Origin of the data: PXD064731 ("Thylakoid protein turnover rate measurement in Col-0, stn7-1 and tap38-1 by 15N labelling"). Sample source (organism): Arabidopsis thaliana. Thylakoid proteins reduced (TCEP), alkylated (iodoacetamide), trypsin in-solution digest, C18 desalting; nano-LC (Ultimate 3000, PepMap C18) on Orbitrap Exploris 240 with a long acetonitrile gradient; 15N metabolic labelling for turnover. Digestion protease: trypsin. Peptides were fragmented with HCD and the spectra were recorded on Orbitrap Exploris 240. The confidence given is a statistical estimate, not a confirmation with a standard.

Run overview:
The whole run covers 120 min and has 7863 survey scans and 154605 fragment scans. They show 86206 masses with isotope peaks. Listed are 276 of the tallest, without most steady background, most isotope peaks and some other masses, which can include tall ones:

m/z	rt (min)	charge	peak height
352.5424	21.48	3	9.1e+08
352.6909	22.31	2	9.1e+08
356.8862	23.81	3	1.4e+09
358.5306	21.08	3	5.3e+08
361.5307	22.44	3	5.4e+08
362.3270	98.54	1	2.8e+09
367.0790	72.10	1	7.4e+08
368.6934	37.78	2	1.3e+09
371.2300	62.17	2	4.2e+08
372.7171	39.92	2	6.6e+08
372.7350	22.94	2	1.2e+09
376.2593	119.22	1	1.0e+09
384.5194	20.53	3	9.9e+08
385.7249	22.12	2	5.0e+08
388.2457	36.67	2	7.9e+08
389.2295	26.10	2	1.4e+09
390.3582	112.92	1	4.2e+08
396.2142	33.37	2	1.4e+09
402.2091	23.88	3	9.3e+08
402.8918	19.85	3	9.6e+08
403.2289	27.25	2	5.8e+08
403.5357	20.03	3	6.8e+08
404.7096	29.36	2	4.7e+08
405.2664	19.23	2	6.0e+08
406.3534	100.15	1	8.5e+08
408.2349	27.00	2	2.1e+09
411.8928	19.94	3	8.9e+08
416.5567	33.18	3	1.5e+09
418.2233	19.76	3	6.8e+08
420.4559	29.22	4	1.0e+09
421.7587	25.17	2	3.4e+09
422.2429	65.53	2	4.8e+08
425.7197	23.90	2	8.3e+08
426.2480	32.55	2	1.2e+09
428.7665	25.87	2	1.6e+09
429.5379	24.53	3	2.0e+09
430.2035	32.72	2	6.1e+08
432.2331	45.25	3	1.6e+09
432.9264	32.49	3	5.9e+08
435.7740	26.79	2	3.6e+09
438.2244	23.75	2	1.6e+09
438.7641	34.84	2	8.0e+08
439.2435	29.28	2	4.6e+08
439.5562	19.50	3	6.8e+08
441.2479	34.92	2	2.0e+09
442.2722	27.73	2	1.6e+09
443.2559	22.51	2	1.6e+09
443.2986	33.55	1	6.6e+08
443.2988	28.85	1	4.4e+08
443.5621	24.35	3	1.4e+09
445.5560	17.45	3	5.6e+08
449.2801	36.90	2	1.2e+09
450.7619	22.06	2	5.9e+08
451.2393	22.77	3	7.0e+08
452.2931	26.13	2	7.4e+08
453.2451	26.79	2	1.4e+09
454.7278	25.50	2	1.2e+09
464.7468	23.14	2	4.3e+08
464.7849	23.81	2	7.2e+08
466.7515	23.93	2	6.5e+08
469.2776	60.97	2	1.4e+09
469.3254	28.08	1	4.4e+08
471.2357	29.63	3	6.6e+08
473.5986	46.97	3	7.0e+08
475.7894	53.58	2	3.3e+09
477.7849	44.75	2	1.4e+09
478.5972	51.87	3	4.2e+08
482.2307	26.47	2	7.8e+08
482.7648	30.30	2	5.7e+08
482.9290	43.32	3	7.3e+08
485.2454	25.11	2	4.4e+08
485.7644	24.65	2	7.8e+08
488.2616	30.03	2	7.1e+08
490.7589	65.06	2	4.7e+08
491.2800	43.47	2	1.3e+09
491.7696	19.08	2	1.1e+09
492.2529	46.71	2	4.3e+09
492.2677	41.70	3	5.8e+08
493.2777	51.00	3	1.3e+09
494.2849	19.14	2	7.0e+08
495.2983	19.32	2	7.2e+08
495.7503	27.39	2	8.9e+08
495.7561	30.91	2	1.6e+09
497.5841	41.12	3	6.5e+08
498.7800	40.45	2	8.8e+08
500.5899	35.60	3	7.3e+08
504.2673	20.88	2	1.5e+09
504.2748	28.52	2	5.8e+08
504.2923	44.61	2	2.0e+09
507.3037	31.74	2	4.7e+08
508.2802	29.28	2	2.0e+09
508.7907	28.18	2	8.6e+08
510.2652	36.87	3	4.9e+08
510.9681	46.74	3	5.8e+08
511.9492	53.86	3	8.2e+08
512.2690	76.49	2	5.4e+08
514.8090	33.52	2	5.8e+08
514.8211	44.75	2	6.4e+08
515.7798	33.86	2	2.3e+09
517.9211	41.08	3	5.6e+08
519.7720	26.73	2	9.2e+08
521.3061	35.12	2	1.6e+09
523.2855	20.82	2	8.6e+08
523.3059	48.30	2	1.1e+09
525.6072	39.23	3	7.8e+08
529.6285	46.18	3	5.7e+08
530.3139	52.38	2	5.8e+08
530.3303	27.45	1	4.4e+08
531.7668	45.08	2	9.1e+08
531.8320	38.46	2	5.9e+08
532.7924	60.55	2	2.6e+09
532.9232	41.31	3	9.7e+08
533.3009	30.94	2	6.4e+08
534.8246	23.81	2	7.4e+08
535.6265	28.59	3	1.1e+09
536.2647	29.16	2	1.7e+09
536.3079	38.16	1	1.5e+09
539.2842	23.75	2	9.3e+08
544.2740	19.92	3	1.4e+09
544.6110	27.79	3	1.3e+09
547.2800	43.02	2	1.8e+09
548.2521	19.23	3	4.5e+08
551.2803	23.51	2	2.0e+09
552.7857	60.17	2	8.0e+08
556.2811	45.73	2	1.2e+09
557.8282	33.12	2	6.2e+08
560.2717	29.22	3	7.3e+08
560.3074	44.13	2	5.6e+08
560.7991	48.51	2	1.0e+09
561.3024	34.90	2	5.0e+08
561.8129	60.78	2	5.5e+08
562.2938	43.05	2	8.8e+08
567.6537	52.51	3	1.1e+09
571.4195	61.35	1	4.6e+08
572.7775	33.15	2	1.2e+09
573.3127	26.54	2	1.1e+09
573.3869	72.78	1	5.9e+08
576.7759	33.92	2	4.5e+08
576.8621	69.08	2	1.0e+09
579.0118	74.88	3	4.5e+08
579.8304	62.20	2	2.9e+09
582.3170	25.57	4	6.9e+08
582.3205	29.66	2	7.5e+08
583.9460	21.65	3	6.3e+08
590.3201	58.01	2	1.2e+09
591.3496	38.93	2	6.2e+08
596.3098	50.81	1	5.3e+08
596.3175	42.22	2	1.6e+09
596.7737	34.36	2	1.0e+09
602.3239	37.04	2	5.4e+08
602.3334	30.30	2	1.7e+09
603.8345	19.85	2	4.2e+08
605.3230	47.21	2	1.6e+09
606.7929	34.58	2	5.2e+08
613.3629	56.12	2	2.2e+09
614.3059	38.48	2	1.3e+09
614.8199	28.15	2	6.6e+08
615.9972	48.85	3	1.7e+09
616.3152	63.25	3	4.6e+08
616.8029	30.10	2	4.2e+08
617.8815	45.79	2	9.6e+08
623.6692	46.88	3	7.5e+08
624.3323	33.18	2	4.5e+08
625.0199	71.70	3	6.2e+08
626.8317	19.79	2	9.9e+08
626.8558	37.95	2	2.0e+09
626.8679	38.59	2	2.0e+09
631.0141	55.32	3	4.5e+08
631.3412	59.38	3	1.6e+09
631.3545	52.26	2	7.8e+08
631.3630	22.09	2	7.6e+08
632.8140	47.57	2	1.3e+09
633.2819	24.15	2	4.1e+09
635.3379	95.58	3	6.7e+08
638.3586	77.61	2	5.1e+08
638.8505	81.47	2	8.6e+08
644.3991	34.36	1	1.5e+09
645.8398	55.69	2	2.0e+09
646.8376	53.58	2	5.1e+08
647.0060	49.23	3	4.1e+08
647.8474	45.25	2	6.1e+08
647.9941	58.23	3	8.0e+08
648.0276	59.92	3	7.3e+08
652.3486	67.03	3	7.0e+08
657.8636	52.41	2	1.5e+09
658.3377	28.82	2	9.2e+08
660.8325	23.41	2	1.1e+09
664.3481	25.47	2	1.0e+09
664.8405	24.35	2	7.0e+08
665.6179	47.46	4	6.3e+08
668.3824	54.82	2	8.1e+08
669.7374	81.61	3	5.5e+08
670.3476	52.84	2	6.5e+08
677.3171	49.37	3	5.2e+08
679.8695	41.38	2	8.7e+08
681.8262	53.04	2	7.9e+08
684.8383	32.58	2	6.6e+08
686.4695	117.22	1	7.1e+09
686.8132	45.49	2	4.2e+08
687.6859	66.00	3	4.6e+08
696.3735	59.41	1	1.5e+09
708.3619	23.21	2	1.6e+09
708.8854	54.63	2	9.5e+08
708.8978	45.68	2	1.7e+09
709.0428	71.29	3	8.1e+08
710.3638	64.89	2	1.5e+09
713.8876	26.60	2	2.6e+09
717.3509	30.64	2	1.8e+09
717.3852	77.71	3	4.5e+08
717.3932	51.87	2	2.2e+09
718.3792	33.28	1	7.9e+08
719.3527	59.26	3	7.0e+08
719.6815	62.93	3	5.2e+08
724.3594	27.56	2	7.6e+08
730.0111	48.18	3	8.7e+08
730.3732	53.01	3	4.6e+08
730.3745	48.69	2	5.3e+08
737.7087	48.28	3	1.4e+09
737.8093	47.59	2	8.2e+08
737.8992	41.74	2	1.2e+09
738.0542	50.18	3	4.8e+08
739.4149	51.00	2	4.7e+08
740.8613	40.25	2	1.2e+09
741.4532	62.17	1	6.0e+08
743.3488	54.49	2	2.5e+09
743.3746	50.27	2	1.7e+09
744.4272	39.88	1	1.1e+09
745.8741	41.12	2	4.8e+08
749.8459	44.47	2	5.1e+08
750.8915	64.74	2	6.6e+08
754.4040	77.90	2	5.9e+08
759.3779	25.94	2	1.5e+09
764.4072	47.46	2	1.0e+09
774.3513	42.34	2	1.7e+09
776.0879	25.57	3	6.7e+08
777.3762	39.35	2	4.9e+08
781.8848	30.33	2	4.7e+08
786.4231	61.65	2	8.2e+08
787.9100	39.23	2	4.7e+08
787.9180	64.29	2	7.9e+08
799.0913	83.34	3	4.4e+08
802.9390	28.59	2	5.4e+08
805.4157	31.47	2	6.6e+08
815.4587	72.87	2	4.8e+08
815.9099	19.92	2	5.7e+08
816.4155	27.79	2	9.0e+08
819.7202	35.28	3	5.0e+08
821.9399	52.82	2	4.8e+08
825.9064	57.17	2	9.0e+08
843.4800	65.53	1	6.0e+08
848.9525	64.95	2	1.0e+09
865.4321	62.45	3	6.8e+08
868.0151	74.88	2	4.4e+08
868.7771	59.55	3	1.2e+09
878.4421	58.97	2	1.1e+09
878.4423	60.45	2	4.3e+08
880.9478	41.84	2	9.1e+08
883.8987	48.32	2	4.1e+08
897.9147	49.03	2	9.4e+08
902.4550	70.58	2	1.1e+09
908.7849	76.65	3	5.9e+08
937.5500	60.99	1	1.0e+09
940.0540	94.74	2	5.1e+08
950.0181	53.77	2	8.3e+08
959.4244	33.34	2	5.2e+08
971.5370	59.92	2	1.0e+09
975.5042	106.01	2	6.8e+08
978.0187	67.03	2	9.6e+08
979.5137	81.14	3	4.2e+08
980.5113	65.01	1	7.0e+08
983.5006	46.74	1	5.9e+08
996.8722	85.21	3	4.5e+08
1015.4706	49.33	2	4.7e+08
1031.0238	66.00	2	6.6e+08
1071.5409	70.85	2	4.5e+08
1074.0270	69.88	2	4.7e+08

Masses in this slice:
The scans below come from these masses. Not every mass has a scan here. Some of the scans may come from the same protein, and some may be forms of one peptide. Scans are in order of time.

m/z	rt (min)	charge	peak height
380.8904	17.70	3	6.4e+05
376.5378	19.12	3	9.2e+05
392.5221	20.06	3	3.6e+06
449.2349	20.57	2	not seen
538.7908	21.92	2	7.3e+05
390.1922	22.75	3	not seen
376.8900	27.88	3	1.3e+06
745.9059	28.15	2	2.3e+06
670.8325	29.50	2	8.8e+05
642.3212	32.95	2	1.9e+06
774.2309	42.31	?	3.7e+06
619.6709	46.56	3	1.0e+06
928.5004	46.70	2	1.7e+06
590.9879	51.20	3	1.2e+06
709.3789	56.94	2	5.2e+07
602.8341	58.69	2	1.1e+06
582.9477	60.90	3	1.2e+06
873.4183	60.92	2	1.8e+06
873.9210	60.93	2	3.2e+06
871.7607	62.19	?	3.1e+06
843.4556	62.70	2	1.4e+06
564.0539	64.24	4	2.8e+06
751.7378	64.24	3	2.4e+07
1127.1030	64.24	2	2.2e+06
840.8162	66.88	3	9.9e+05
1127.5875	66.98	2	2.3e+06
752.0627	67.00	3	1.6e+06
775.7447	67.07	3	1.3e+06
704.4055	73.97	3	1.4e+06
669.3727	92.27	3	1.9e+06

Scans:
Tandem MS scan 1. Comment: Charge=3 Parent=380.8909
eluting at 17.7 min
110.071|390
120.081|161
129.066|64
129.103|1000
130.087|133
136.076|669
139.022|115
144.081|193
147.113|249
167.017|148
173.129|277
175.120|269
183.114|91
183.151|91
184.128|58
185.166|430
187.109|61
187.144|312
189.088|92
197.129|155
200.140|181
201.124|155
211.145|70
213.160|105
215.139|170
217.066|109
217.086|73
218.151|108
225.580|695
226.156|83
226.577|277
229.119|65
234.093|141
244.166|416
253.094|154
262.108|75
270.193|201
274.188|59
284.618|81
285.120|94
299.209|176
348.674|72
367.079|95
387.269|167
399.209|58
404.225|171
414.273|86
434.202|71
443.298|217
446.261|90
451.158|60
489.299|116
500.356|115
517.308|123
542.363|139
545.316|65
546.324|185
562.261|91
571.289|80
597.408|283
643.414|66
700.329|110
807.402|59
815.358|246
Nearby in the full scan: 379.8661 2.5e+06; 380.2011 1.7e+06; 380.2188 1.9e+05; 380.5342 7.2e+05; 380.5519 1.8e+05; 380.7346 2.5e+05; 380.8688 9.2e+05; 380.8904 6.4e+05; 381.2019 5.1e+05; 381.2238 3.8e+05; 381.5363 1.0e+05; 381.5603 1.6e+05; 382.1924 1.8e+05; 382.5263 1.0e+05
Rank 1: YKDHPLIVR
ID confidence: 0.99
Source protein: Bifunctional aspartokinase/homoserine dehydrogenase 2, chloroplastic (AKHSDH2, O81852)
Peak assignments: {"immonium H": 110.071, "immonium Y": 136.076, "y1": 175.120, "y2": 274.188, "y5^2": 299.209, "y3": 387.269, "y8^2": 489.299, "y4": 500.356, "y5": 597.408}

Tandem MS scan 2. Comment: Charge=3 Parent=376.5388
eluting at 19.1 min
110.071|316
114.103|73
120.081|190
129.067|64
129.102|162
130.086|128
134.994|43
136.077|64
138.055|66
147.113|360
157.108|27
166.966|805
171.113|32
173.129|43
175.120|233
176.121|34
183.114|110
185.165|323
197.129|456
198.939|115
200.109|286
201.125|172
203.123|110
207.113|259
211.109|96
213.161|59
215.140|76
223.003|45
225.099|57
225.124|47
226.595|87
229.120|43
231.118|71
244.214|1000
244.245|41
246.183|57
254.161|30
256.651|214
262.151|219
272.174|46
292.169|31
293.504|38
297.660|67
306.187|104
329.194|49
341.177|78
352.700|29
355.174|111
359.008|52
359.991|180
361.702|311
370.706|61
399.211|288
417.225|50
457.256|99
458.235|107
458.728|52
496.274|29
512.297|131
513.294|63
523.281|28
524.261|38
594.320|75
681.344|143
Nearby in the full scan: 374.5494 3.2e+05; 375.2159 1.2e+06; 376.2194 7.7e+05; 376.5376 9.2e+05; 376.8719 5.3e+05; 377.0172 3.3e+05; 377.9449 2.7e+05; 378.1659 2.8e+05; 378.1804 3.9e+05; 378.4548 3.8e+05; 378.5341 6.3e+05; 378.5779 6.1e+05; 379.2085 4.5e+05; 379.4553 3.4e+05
Rank 1: VISFSHQGPR
ID confidence: 0.99
Source protein: AT-hook motif nuclear-localized protein 11 (AHL11, Q8L7L5)
Peak assignments: {"immonium H": 110.071, "immonium F": 120.081, "y1-H2O": 157.108, "y1": 175.120, "a2": 185.165, "b2": 213.161, "y2-H2O": 254.161, "y2": 272.174, "y5^2": 297.660, "y3": 329.194, "y6^2": 341.177, "y4": 457.256, "y8^2": 458.235, "y5": 594.320, "y6": 681.344}

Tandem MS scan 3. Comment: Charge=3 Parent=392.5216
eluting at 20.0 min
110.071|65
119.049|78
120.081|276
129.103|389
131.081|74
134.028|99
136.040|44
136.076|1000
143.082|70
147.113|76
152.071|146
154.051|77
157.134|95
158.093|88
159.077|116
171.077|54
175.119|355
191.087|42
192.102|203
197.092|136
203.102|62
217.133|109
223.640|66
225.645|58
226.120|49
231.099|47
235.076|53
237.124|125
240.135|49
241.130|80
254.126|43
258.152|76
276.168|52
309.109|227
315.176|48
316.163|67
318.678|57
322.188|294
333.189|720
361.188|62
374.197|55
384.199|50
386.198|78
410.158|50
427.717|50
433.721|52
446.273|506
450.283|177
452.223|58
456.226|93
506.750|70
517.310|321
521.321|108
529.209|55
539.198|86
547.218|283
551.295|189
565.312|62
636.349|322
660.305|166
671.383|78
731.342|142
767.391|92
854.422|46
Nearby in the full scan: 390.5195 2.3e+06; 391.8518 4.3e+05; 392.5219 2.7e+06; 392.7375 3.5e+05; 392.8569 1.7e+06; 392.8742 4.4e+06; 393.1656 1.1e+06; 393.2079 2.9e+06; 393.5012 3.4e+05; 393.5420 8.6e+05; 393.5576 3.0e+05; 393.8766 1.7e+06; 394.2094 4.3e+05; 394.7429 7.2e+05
Rank 1: YTGSMDAFRK
ID confidence: 0.99
Source protein: Mitochondrial carnitine/acylcarnitine carrier-like protein (BOU, Q93XM7)
Peak assignments: {"immonium F": 120.081, "y1-H2O": 129.103, "immonium Y": 136.076, "y1": 147.113, "y3-NH3^2": 217.133, "y3^2": 225.645, "a2": 237.124, "y5^2": 318.678, "y6^2": 384.199, "y7^2": 427.717, "y3": 450.283, "y8^2": 456.226, "y9^2": 506.750, "y4": 521.321, "y5": 636.349, "y6": 767.391, "y7": 854.422}

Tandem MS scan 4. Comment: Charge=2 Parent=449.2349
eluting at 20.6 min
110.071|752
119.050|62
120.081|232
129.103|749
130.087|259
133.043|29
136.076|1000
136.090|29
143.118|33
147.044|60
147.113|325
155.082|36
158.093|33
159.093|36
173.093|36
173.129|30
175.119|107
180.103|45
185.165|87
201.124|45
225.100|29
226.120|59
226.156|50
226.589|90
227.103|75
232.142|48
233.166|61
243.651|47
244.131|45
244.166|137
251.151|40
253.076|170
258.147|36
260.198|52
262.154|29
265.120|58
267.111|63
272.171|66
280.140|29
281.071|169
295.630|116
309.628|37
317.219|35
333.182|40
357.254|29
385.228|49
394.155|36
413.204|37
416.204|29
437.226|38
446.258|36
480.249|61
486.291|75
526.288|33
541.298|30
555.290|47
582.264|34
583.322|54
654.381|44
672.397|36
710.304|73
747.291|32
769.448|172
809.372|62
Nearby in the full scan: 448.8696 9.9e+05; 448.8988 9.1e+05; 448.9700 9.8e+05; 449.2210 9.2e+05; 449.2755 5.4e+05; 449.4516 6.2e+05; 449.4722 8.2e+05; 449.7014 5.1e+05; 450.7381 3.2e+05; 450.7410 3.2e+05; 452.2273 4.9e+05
Rank 1: unassigned

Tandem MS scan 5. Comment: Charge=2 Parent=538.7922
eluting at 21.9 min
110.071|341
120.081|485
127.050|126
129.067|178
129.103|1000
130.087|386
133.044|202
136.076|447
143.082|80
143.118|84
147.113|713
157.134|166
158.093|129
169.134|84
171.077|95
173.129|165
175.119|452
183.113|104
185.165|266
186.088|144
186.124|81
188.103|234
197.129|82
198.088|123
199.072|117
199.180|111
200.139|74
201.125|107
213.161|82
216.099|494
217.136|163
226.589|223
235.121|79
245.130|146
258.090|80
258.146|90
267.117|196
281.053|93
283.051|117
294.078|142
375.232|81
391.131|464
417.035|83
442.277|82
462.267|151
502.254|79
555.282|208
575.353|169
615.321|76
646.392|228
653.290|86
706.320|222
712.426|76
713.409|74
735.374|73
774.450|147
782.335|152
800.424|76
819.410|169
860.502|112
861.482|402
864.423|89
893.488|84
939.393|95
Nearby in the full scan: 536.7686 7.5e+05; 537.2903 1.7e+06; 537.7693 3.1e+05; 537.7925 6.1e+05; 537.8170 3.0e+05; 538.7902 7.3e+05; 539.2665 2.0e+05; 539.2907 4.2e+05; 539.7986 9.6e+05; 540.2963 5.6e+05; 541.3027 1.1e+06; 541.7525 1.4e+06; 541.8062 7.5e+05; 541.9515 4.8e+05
Rank 1: NTSQALSSLR
ID confidence: 0.99
Source protein: Phosphoribosylaminoimidazole-succinocarboxamide synthase, chloroplastic (PUR7, P38025)
Peak assignments: {"y1-NH3": 158.093, "y1": 175.119, "a2": 188.103, "b2-H2O": 198.088, "b2-NH3": 199.072, "b2": 216.099, "y3": 375.232, "y4": 462.267, "y5": 575.353, "y6": 646.392, "y7": 774.450, "y8": 861.482}

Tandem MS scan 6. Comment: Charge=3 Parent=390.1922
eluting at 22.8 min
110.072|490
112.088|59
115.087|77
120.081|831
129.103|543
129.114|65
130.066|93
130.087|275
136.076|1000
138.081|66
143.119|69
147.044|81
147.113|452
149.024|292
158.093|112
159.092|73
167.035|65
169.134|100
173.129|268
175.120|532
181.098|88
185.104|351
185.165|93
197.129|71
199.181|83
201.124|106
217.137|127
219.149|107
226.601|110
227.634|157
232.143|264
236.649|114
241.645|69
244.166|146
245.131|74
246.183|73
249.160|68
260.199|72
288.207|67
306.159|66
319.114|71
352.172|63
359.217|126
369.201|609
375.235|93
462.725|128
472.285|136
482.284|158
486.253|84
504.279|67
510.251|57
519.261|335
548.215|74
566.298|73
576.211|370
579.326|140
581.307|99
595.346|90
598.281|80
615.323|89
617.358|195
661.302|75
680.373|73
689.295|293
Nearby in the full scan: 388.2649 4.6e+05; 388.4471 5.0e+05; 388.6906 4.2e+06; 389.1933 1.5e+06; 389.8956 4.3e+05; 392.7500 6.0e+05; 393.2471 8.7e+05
Rank 1: MIREEGFMR
ID confidence: 0.70
Source protein: Probable NADH dehydrogenase [ubiquinone] 1 alpha subcomplex subunit 12 (At3g03100, Q9M9M9), if the peptide is right
Peak assignments: {"immonium R-NH3": 112.088, "immonium F": 120.081, "immonium R": 129.114, "y1-NH3": 158.093, "y1": 175.120, "b3^2": 201.124, "a2": 217.137, "b2": 245.131, "y2": 306.159, "y7^2": 462.725, "y4": 510.251, "y8^2": 519.261}

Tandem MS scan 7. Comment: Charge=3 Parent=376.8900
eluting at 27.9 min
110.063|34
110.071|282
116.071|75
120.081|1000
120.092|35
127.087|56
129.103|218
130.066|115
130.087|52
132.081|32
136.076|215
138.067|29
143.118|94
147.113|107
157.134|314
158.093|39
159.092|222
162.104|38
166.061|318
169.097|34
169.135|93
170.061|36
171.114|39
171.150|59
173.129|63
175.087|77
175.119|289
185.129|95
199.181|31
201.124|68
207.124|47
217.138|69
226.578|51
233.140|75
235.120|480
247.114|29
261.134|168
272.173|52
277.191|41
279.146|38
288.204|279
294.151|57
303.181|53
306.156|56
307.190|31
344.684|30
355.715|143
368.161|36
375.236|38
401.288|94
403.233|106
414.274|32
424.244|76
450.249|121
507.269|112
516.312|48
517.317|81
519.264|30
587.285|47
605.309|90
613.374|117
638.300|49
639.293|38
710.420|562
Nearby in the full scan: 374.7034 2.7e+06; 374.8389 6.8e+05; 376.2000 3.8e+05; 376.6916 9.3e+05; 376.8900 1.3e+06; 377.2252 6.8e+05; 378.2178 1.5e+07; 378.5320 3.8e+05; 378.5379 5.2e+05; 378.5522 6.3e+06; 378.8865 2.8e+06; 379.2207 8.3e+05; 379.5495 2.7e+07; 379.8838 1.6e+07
Rank 1: LAPHPPDLIR
ID confidence: 0.99
Source protein: SET domain-containing protein (AN1_LOCUS2610, A0A654ECW4)
Peak assignments: {"immonium H": 110.071, "a2": 157.134, "y1-NH3": 158.093, "y1": 175.119, "b2": 185.129, "y2": 288.204, "int. APH": 306.156, "y5^2": 307.190, "y6^2": 355.715, "y3": 401.288, "y7^2": 424.244, "y4": 516.312, "y5": 613.374, "y6": 710.420}

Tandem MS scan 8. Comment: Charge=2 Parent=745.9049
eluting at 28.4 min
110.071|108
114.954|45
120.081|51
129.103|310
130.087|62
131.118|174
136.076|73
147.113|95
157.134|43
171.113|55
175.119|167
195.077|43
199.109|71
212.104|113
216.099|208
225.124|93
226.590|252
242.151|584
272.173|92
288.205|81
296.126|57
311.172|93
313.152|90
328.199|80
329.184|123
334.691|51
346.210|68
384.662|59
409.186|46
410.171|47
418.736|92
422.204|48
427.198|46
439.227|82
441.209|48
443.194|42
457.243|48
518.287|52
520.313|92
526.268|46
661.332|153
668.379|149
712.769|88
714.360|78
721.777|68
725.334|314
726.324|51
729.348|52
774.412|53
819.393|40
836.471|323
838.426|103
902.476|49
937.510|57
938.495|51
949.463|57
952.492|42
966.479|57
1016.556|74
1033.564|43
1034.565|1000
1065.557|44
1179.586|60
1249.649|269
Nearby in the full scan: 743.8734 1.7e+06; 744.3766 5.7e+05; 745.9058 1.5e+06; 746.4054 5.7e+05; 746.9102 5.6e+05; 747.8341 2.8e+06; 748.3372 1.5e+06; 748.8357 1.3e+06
Rank 1: LQSQPTPAPGQ(deam)LPR
ID confidence: 0.95
Source protein: Mitochondrial carnitine/acylcarnitine carrier-like protein (BOU, Q93XM7)
Peak assignments: {"int. PT-CO": 171.113, "y1": 175.119, "int. PT": 199.109, "int. QS": 216.099, "b2-NH3": 225.124, "b2": 242.151, "y2": 272.173, "b3-H2O": 311.172, "int. SQP": 313.152, "b3": 329.184, "y8^2": 418.736, "b4-H2O": 439.227, "int. QSQP": 441.209, "b4": 457.243, "y6": 668.379, "y8": 836.471, "b9-H2O": 902.476, "y9": 937.510, "y10-H2O": 1016.556, "y10": 1034.565, "y12": 1249.649}

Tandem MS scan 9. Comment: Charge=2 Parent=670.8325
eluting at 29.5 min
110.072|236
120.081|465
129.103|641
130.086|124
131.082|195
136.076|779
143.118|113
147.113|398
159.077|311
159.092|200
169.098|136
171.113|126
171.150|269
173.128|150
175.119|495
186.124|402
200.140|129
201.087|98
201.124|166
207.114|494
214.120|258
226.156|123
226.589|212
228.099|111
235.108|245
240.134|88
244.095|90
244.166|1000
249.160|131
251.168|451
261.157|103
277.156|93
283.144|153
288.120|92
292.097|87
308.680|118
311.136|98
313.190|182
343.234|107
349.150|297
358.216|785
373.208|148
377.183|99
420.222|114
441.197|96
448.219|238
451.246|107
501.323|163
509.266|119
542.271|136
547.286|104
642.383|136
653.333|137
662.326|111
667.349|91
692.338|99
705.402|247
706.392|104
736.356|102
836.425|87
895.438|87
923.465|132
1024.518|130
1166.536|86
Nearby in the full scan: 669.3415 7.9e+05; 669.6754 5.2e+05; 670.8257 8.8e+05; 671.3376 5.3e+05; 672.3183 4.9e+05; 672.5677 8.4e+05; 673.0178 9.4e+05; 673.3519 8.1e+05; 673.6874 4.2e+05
Rank 1: TGSATSMPVTFNK
ID confidence: 0.99
Source protein: Oxidoreductase/transition metal ion-binding protein (DUF3531) (At4g29400, Q5XV66)
Peak assignments: {"immonium F": 120.081, "y1-H2O": 129.103, "y1-NH3": 130.086, "a2": 131.082, "y1": 147.113, "b2": 159.077, "b3-H2O": 228.099, "y2": 261.157, "y4": 509.266, "parent-NH3^2": 662.326, "y6": 705.402, "y7": 836.425, "y8": 923.465, "y9": 1024.518}

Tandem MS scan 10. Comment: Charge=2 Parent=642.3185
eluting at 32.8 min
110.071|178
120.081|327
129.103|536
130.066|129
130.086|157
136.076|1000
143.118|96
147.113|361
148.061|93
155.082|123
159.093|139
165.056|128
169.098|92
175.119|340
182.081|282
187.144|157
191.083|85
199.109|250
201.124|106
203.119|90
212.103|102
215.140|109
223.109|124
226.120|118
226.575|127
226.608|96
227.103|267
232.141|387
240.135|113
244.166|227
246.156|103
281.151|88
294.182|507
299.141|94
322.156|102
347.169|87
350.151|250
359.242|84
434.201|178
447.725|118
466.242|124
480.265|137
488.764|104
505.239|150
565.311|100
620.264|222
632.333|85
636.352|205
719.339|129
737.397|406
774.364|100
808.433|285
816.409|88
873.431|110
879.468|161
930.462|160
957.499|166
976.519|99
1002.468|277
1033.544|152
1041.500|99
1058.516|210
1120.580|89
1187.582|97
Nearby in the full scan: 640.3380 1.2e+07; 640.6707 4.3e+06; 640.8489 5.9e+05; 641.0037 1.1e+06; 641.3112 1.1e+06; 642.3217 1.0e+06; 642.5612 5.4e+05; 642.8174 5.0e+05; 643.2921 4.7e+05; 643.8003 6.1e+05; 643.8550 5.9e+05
Rank 1: YSGPAATAVFSGR
ID confidence: 0.90
Source protein: At5g55210 (MCO15.16, Q9FLP2)
Peak assignments: {"immonium F": 120.081, "immonium Y": 136.076, "y1": 175.119, "a2": 223.109, "int. GPA": 226.120, "y2": 232.141, "int. PAA": 240.135, "y4": 466.242, "y10^2": 488.764, "y5": 565.311, "y6": 636.352, "b8": 719.339, "y7": 737.397, "y8": 808.433, "y9": 879.468, "y10": 976.519, "y11": 1033.544, "y12": 1120.580}

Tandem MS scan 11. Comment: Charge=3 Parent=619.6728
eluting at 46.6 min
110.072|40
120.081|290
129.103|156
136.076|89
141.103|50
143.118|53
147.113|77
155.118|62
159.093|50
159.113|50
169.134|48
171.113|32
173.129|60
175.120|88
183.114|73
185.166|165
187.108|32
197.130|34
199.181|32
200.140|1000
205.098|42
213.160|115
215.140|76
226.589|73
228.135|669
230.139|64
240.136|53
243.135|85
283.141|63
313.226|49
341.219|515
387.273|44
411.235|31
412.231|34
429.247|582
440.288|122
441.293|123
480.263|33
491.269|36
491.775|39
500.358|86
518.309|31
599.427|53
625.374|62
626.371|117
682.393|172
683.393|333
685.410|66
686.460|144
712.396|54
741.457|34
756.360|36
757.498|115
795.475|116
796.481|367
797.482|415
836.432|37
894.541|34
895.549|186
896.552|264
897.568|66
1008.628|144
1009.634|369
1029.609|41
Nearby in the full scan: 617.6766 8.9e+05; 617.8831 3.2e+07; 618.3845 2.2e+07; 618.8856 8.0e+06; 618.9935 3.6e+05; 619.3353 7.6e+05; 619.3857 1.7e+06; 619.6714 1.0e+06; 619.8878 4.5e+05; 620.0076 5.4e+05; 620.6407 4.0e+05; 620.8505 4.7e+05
Rank 1: IEAQENAASNAASVILVR with an M+1 precursor
ID confidence: 0.90
Source protein: Copper-transporting ATPase PAA2, chloroplastic (PAA2, B9DFX7)
Peak assignments: {"y1": 175.120, "a2": 215.140, "b2": 243.135, "y3": 387.273, "y4": 500.358, "y5": 599.427, "y6": 686.460, "b7": 756.360, "y7": 757.498, "y10": 1029.609}

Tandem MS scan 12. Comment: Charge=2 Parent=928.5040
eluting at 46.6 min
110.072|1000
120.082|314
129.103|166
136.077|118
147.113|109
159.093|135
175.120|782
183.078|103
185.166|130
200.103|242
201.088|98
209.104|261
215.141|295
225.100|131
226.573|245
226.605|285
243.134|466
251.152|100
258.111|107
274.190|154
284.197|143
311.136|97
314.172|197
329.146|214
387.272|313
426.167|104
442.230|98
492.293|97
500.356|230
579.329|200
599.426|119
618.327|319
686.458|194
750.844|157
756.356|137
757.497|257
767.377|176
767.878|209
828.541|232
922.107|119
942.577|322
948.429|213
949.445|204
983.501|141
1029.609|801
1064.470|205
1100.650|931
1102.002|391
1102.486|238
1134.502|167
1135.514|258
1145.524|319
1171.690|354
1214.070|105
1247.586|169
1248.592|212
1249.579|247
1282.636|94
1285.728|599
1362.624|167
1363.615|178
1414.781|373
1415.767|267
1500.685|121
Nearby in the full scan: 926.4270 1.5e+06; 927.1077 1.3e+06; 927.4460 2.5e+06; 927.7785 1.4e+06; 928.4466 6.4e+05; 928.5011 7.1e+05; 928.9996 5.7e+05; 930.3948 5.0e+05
Rank 1: IEAQENAASNAASVILVR
ID confidence: 0.99
Source protein: Copper-transporting ATPase PAA2, chloroplastic (PAA2, B9DFX7)
Peak assignments: {"y1": 175.120, "int. EA-H2O": 183.078, "int. AQ": 200.103, "int. EA": 201.088, "a2": 215.141, "b2": 243.134, "int. QE": 258.111, "y2": 274.190, "int. EAQ-H2O": 311.136, "b3": 314.172, "int. EAQ": 329.146, "y3": 387.272, "b4": 442.230, "y4": 500.356, "y5": 599.426, "y6": 686.458, "b7": 756.356, "y7": 757.497, "y8": 828.541, "y9": 942.577, "y10": 1029.609, "y11": 1100.650, "y12": 1171.690, "y13": 1285.728, "y14": 1414.781}

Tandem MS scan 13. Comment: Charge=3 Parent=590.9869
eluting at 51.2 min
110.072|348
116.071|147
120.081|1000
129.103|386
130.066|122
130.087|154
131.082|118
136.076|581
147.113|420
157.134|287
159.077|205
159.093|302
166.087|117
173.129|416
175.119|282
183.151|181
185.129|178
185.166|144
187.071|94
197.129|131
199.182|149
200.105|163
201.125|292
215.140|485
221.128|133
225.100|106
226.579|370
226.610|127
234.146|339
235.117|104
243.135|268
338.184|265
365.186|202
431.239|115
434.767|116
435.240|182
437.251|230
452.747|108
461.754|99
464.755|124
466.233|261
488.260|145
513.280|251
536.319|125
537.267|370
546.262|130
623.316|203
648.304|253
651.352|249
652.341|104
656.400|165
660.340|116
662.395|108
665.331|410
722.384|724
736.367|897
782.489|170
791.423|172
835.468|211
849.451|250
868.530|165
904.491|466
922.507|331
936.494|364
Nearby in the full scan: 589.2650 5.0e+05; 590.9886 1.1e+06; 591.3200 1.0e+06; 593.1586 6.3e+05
Rank 1: LSHVVDALSLAQATMSK
ID confidence: 0.99
Source protein: Copper-transporting ATPase PAA2, chloroplastic (PAA2, B9DFX7)
Peak assignments: {"immonium H": 110.072, "y1-H2O": 129.103, "y1-NH3": 130.087, "y1": 147.113, "int. AL-CO": 157.134, "int. DA-CO": 159.077, "a2": 173.129, "int. AL": 185.129, "int. DA": 187.071, "int. AQ": 200.105, "b2": 201.125, "int. SH": 225.100, "y2": 234.146, "b3": 338.184, "y3": 365.186, "b4": 437.251, "b9-H2O^2": 452.747, "b9^2": 461.754, "y4": 466.233, "b5": 536.319, "y5": 537.267, "y6-NH3": 648.304, "b6": 651.352, "y6": 665.331, "b7": 722.384, "y7": 736.367, "b8": 835.468, "y8": 849.451, "b9-H2O": 904.491, "b9": 922.507}

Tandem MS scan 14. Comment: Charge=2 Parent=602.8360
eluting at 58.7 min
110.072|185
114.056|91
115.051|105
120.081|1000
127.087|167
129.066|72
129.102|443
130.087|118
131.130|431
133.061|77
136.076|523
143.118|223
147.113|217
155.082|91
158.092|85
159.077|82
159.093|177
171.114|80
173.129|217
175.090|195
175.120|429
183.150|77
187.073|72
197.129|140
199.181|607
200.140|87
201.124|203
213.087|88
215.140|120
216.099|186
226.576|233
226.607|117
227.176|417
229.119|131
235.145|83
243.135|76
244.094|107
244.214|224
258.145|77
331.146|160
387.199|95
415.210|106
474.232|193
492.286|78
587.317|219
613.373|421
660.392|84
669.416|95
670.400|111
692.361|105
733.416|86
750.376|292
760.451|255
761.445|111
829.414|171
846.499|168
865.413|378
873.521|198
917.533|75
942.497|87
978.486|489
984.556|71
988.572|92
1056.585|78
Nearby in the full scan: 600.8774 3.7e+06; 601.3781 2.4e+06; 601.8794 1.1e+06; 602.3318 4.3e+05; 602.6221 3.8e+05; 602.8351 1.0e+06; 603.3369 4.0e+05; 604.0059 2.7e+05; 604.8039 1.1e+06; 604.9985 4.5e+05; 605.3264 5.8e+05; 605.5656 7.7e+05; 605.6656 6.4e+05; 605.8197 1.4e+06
Rank 1: LLLDYLSPDR
ID confidence: 0.99
Source protein: Ypt/Rab-GAP domain of gyp1p superfamily protein (At4g13730, Q9SVN9)
Peak assignments: {"immonium Y": 136.076, "y1-NH3": 158.092, "y1": 175.120, "a2": 199.181, "b2": 227.176, "y3": 387.199, "y4": 474.232, "y5": 587.317, "y6": 750.376, "y7": 865.413, "y8": 978.486}

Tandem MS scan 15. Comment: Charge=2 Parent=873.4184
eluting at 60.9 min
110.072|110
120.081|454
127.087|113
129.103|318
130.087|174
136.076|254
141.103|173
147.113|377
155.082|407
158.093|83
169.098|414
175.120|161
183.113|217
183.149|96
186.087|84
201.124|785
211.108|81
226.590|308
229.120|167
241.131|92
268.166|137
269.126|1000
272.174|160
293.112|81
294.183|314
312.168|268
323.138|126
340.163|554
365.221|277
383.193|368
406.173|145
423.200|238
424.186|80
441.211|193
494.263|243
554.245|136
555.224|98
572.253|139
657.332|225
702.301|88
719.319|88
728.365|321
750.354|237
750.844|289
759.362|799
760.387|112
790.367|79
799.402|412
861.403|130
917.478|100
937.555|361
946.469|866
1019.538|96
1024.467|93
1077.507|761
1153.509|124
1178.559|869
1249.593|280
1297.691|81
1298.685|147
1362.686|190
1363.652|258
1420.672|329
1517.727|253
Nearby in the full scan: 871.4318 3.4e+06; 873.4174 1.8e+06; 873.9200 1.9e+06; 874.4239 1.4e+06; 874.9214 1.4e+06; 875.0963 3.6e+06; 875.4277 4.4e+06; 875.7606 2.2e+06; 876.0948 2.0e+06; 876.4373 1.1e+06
Rank 1: EVPGNATMFAAYEAFK
ID confidence: 0.99
Source protein: Mitochondrial carnitine/acylcarnitine carrier-like protein (BOU, Q93XM7)
Peak assignments: {"immonium F": 120.081, "int. PG-CO": 127.087, "y1-H2O": 129.103, "y1-NH3": 130.087, "immonium Y": 136.076, "y1": 147.113, "int. PG": 155.082, "int. NA-CO": 158.093, "int. NA": 186.087, "a2": 201.124, "b2-H2O": 211.108, "b2": 229.120, "int. PGN": 269.126, "int. YE": 293.112, "y2": 294.183, "int. PGNA": 340.163, "y3": 365.221, "b4": 383.193, "int. PGNAT": 441.211, "y4": 494.263, "int. PGNATM": 572.253, "y5": 657.332, "y6": 728.365, "y14-H2O^2": 750.354, "y14-NH3^2": 750.844, "y14^2": 759.362, "y7": 799.402, "y8": 946.469, "y9": 1077.507, "y10": 1178.559, "y11": 1249.593, "y12": 1363.652, "y13": 1420.672, "y14": 1517.727}

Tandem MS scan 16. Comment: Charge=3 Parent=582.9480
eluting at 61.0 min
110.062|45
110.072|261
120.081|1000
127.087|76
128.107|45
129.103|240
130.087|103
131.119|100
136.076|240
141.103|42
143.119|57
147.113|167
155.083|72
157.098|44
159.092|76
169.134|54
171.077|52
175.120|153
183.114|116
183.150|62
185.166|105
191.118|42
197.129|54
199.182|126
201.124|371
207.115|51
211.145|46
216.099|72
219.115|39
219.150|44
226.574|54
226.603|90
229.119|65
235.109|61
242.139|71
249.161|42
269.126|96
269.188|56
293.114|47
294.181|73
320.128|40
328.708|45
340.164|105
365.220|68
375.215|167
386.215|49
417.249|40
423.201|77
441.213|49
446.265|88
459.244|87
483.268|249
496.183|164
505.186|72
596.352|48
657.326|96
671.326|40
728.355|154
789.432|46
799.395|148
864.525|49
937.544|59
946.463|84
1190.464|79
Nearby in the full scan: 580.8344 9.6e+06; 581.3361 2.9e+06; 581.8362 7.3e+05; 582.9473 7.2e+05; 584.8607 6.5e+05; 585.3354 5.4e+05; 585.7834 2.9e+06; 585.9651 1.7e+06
Rank 1: EVPGNATMFAAYEAFK with an M+1 precursor
ID confidence: 0.95
Source protein: Mitochondrial carnitine/acylcarnitine carrier-like protein (BOU, Q93XM7)
Peak assignments: {"immonium F": 120.081, "y1-H2O": 129.103, "y1-NH3": 130.087, "immonium Y": 136.076, "y1": 147.113, "y3^2": 183.114, "a2": 201.124, "b2": 229.119, "int. PGN": 269.126, "y2": 294.181, "int. PGNA": 340.164, "y3": 365.220, "int. PGNAT": 441.213, "y5": 657.326, "y6": 728.355, "y7": 799.395, "y8": 946.463}

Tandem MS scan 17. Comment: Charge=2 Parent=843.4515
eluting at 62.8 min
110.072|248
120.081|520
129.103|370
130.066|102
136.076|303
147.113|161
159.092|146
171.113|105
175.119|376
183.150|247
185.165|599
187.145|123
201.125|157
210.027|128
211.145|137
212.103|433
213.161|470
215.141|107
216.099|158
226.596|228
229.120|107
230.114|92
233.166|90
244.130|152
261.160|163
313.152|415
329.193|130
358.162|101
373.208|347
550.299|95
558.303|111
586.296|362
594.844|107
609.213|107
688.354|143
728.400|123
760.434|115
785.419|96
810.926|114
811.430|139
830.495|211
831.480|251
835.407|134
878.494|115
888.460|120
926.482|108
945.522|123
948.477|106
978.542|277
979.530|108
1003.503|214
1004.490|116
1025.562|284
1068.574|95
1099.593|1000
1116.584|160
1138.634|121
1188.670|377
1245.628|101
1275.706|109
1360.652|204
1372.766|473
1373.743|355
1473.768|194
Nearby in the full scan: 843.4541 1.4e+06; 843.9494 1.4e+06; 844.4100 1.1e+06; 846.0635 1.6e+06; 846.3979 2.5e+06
Rank 1: VIIDELDSISDLPEK
ID confidence: 0.99
Source protein: Pectinesterase 1 (PME1, Q43867)
Peak assignments: {"y1-H2O": 129.103, "y1": 147.113, "a2": 185.165, "b2": 213.161, "y3": 373.208, "y6": 688.354, "y9": 1003.503, "y10": 1116.584, "y11": 1245.628, "y12": 1360.652}

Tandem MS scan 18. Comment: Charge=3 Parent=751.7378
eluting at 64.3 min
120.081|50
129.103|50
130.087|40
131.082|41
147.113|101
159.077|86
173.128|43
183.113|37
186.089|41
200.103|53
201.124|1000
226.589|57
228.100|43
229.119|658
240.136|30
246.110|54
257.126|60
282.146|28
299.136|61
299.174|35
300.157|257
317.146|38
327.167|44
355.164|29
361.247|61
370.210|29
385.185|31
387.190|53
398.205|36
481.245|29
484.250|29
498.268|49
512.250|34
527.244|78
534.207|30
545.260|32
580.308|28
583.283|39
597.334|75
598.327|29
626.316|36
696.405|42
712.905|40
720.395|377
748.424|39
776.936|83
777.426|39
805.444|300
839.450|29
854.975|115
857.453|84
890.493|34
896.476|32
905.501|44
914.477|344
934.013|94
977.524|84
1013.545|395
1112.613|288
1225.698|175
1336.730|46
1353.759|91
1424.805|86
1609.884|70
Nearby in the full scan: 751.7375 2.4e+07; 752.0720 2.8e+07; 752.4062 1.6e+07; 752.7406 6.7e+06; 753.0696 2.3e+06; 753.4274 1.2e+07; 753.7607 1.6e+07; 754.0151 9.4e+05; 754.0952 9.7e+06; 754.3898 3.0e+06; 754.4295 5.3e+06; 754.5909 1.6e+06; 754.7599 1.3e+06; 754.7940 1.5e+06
Rank 1: DLASGTVGGAAQLVVGHPFDTIK
ID confidence: 0.99
Source protein: Mitochondrial carnitine/acylcarnitine carrier-like protein (BOU, Q93XM7)
Peak assignments: {"immonium F": 120.081, "y1-H2O": 129.103, "y1-NH3": 130.087, "int. AS-CO": 131.082, "y1": 147.113, "int. AS": 159.077, "int. GGA": 186.089, "int. AQ": 200.103, "a2": 201.124, "int. SGT-H2O": 228.100, "b2": 229.119, "int. SGT": 246.110, "int. GGAA": 257.126, "b3-H2O": 282.146, "b3": 300.157, "int. ASGT": 317.146, "y3": 361.247, "b4": 387.190, "y9-H2O^2": 498.268, "b6-H2O": 527.244, "b6": 545.260, "b7-H2O": 626.316, "y13^2": 712.905, "y6": 720.395, "y14^2": 748.424, "y15^2": 776.936, "y16^2": 805.444, "y7-H2O": 839.450, "y17^2": 854.975, "y7": 857.453, "y8-H2O": 896.476, "y18^2": 905.501, "y8": 914.477, "y19^2": 934.013, "y20^2": 977.524, "y9": 1013.545, "y10": 1112.613, "y11": 1225.698, "y12-NH3": 1336.730, "y12": 1353.759, "y13": 1424.805, "y16": 1609.884}

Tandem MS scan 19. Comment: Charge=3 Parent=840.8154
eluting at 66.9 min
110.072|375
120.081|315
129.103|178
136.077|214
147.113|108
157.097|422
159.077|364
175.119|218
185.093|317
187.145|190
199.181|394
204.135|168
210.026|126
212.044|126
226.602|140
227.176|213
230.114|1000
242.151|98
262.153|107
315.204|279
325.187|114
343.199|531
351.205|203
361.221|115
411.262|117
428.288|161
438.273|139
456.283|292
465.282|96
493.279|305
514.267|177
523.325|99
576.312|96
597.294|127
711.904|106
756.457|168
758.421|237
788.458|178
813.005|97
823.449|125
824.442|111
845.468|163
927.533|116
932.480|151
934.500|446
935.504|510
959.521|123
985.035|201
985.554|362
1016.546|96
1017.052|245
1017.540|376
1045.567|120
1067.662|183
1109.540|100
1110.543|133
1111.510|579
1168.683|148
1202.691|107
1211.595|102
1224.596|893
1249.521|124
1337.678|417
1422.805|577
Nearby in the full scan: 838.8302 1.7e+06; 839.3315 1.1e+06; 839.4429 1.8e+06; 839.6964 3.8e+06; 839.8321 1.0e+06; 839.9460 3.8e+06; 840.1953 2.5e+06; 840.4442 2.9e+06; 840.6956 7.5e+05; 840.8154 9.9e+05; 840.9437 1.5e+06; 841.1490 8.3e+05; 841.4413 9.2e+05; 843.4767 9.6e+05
Rank 1: SPPKIPEVHIPEEPILQLASGLR
ID confidence: 0.65
Other possibilities: SPPKIPEVHIPEEPLLQLASGLR, probability 0.20
Source protein: Reticulon-like protein B1 (RTNLB1, Q9SUR3) (or a close relative)
Peak assignments (top candidate): {"immonium H": 110.072, "a2": 157.097, "y1": 175.119, "b2": 185.093, "b9^2": 493.279, "b5": 523.325, "y13^2": 711.904, "b15-H2O^2": 823.449, "b9": 985.554, "y10": 1067.662, "y21^2": 1168.683, "y13": 1422.805}

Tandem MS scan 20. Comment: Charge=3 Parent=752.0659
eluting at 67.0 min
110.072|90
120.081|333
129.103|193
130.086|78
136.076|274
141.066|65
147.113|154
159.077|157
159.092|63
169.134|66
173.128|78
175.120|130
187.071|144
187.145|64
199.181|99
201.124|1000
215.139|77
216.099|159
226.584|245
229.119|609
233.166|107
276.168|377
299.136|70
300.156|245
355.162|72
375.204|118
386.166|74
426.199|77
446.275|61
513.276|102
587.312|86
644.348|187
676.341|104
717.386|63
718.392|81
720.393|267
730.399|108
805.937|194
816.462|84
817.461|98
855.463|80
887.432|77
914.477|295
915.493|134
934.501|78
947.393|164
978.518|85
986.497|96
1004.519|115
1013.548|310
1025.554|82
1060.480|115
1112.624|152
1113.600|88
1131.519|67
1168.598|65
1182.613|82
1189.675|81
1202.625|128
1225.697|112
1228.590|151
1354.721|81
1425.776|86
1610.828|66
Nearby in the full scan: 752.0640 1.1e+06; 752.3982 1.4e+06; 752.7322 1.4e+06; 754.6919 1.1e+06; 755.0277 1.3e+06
Compared with scan 18, the neutral mass is about 0.98 Da heavier. The peaks in common include scan 18's b2, b3, y1, y6, y8, y9, y10 and y11. Shifted by that mass, divided by the ion's charge: that scan's y13 to 1425.776, y16^2 to 805.937, y17^2 to 855.463, y19^2 to 934.501.
Rank 1: DLASGTVGGAAQ(deam)LVVGHPFDTIK
ID confidence: 0.98
Source protein: Mitochondrial carnitine/acylcarnitine carrier-like protein (BOU, Q93XM7)
Peak assignments: {"immonium H": 110.072, "immonium F": 120.081, "y1-H2O": 129.103, "y1-NH3": 130.086, "int. AS-H2O": 141.066, "y1": 147.113, "int. AS": 159.077, "int. TI-CO": 187.145, "a2": 201.124, "int. TI": 215.139, "int. ASG": 216.099, "b2": 229.119, "b3": 300.156, "b5-H2O": 426.199, "y6": 720.393, "y16^2": 805.937, "y17^2": 855.463, "y8": 914.477, "y19^2": 934.501, "y21-H2O^2": 1004.519, "y9": 1013.548, "y10": 1112.624, "y11": 1225.697, "y13": 1425.776}

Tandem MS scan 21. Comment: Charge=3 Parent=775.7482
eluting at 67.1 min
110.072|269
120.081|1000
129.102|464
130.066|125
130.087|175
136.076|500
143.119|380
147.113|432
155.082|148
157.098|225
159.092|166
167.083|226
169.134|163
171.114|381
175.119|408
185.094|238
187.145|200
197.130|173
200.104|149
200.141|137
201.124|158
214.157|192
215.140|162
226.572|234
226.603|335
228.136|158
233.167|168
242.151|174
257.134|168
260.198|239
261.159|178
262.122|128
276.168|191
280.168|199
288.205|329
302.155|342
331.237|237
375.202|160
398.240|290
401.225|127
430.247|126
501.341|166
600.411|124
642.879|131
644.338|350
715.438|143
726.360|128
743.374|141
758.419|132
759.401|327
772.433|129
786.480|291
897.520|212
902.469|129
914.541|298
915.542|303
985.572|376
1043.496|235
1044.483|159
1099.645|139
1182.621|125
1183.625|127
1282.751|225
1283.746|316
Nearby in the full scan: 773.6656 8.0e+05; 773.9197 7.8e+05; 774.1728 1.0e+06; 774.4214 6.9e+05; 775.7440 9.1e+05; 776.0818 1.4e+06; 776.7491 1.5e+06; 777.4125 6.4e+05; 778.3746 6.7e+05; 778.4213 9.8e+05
Rank 1: VAMVGDGINDAPSLAQADVGIALK
ID confidence: 0.99
Source protein: Copper-transporting ATPase PAA2, chloroplastic (PAA2, B9DFX7)
Peak assignments: {"y1-H2O": 129.102, "y1-NH3": 130.087, "a2": 143.119, "y1": 147.113, "b2": 171.114, "int. GIA": 242.151, "y2": 260.198, "b3": 302.155, "y3": 331.237, "b4": 401.225, "y5": 501.341, "y6": 600.411, "y7": 715.438, "b8": 743.374, "y8": 786.480, "y9-NH3": 897.520, "y9": 914.541, "y9 13C": 915.542, "y10": 985.572, "b11": 1043.496, "y13": 1282.751, "y13 13C": 1283.746}

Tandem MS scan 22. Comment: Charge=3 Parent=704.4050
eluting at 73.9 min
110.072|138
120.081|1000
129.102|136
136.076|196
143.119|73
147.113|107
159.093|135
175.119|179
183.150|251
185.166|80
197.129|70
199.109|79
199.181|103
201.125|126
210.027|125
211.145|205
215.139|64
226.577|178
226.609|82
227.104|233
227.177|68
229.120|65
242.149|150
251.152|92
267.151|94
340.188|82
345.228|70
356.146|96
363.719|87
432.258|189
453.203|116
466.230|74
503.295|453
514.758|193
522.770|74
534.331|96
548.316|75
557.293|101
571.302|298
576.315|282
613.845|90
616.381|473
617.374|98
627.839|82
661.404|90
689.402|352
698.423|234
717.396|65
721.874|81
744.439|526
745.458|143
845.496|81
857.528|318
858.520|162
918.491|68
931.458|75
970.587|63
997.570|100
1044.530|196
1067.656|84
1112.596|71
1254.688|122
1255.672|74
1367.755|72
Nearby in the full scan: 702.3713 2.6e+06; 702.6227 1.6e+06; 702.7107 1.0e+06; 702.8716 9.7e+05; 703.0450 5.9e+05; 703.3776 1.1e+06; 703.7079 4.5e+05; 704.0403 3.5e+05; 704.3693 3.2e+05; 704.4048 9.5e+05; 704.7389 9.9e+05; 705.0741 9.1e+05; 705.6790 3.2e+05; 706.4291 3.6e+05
Rank 1: IPEVHIPEEPILQLASGLR
ID confidence: 0.75
Other possibilities: IPEVHIPEEPLLQLASGLR, probability 0.25
Source protein: Reticulon-like protein B1 (RTNLB1, Q9SUR3) (or a close relative)
Peak assignments (top candidate): {"immonium H": 110.072, "y1": 175.119, "a2": 183.150, "int. PE-CO": 199.109, "int. IL-CO": 199.181, "int. EV-CO": 201.125, "b2": 211.145, "int. PE": 227.104, "int. IL": 227.177, "int. EV": 229.120, "int. LQ": 242.149, "int. HI": 251.152, "b3": 340.188, "y3": 345.228, "int. PEE": 356.146, "y7-H2O^2": 363.719, "y4": 432.258, "y5": 503.295, "b9^2": 522.770, "y10^2": 534.331, "b10^2": 571.302, "b5": 576.315, "y6": 616.381, "b11^2": 627.839, "a6": 661.404, "b6": 689.402, "y7": 744.439, "y8": 857.528, "y9": 970.587, "b9": 1044.530, "y10": 1067.656, "b11": 1254.688, "b12": 1367.755}

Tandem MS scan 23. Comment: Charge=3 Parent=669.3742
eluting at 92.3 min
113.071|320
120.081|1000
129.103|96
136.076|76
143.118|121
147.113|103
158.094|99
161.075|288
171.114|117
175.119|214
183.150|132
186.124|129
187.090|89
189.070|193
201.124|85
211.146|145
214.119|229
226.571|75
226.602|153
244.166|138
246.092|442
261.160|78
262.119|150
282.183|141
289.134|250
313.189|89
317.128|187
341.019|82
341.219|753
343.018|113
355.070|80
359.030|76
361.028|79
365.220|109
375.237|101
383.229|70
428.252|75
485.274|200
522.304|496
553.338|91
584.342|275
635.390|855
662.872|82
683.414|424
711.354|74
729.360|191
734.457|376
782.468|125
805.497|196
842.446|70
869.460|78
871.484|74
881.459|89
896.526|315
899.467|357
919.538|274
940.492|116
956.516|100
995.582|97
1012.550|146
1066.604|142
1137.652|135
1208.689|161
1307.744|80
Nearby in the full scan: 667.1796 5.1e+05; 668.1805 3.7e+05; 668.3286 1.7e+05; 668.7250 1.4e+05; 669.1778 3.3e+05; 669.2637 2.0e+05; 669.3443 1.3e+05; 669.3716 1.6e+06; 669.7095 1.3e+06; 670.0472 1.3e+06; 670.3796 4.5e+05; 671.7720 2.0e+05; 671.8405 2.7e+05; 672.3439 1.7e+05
Rank 1: GMGAPLATVAAFNAVLFTVR
ID confidence: 0.99
Source protein: Mitochondrial carnitine/acylcarnitine carrier-like protein (BOU, Q93XM7)
Peak assignments: {"immonium F": 120.081, "y1-NH3": 158.094, "a2": 161.075, "y1": 175.119, "int. PL-CO": 183.150, "b2": 189.070, "int. TV": 201.124, "int. PL": 211.146, "b3": 246.092, "int. LF": 261.160, "int. FN": 262.119, "int. APL": 282.183, "a4": 289.134, "b4": 317.128, "y3": 375.237, "int. PLAT": 383.229, "y4": 522.304, "int. PLATVA": 553.338, "y5": 635.390, "y6": 734.457, "y7": 805.497, "b10": 869.460, "y8": 919.538, "b11": 940.492, "y9": 1066.604, "y10": 1137.652, "y11": 1208.689, "y12": 1307.744}
Probably mixed in: LGVC(cam)ADLLGLVNVVVGSPPK (3+, m/z 669.72): y1 147.113, b2 171.114, y2 244.166, y3 341.219, y4 428.252, y5 485.274, y6 584.342, y7 683.414, b7 729.360, b8 842.446, y9 896.526, b9 899.467, b10 1012.550

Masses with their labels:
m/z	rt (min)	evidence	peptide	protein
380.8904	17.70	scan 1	YKDHPLIVR	AKHSDH2
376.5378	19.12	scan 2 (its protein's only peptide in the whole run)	VISFSHQGPR	AHL11 (rests on one peptide)
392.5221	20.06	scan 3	YTGSMDAFRK	BOU
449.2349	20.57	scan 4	unassigned	-
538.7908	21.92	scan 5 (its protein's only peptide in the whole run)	NTSQALSSLR	PUR7 (rests on one peptide)
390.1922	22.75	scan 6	MIREEGFMR (uncertain)	At3g03100, if the peptide is right
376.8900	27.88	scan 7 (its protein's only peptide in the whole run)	LAPHPPDLIR	SET domain-containing protein (A0A654ECW4) (rests on one peptide)
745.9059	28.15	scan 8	LQSQPTPAPGQ(deam)LPR	BOU
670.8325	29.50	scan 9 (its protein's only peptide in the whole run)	TGSATSMPVTFNK	Oxidoreductase/transition metal ion-binding protein (DUF3531) (Q5XV66) (rests on one peptide)
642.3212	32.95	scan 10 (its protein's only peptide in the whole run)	YSGPAATAVFSGR	MCO15.16 (rests on one peptide)
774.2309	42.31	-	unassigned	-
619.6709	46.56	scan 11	IEAQENAASNAASVILVR with an M+1 precursor	PAA2
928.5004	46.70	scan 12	IEAQENAASNAASVILVR	PAA2
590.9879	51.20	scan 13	LSHVVDALSLAQATMSK	PAA2
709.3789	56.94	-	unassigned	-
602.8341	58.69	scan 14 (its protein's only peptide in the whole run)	LLLDYLSPDR	Ypt/Rab-GAP domain of gyp1p superfamily protein (Q9SVN9) (rests on one peptide)
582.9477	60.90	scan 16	EVPGNATMFAAYEAFK with an M+1 precursor	BOU
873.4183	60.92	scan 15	EVPGNATMFAAYEAFK	BOU
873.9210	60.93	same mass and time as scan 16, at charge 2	EVPGNATMFAAYEAFK with an M+1 precursor	BOU
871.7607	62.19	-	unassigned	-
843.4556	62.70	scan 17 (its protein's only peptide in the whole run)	VIIDELDSISDLPEK	PME1 (rests on one peptide)
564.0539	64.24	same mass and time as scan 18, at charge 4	DLASGTVGGAAQLVVGHPFDTIK	BOU
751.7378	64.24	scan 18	DLASGTVGGAAQLVVGHPFDTIK	BOU
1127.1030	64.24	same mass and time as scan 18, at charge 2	DLASGTVGGAAQLVVGHPFDTIK	BOU
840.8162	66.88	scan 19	SPPKIPEVHIPEEPILQLASGLR (I or L uncertain)	RTNLB1 (or a close relative)
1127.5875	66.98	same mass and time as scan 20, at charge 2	DLASGTVGGAAQ(deam)LVVGHPFDTIK	BOU
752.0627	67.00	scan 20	DLASGTVGGAAQ(deam)LVVGHPFDTIK	BOU
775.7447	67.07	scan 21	VAMVGDGINDAPSLAQADVGIALK	PAA2
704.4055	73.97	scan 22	IPEVHIPEEPILQLASGLR (I or L uncertain)	RTNLB1 (or a close relative)
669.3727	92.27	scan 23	GMGAPLATVAAFNAVLFTVR	BOU

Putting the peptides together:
- Scans 3, 8, 15, 16, 18, 20 and 23: 5 peptides of Mitochondrial carnitine/acylcarnitine carrier-like protein (BOU, Q93XM7). These scans cover residues 7-29, 32-45, 68-87, 184-199 and 251-260 of its 300 residues.
- Scans 11, 12, 13 and 21: 3 peptides of Copper-transporting ATPase PAA2, chloroplastic (PAA2, B9DFX7). These scans cover residues 757-798 and 801-817 of its 883 residues.
- Scans 19 and 22: 2 peptides of Reticulon-like protein B1 (RTNLB1, Q9SUR3). These scans cover residues 150-172 of its 275 residues. Each could also come from a close relative.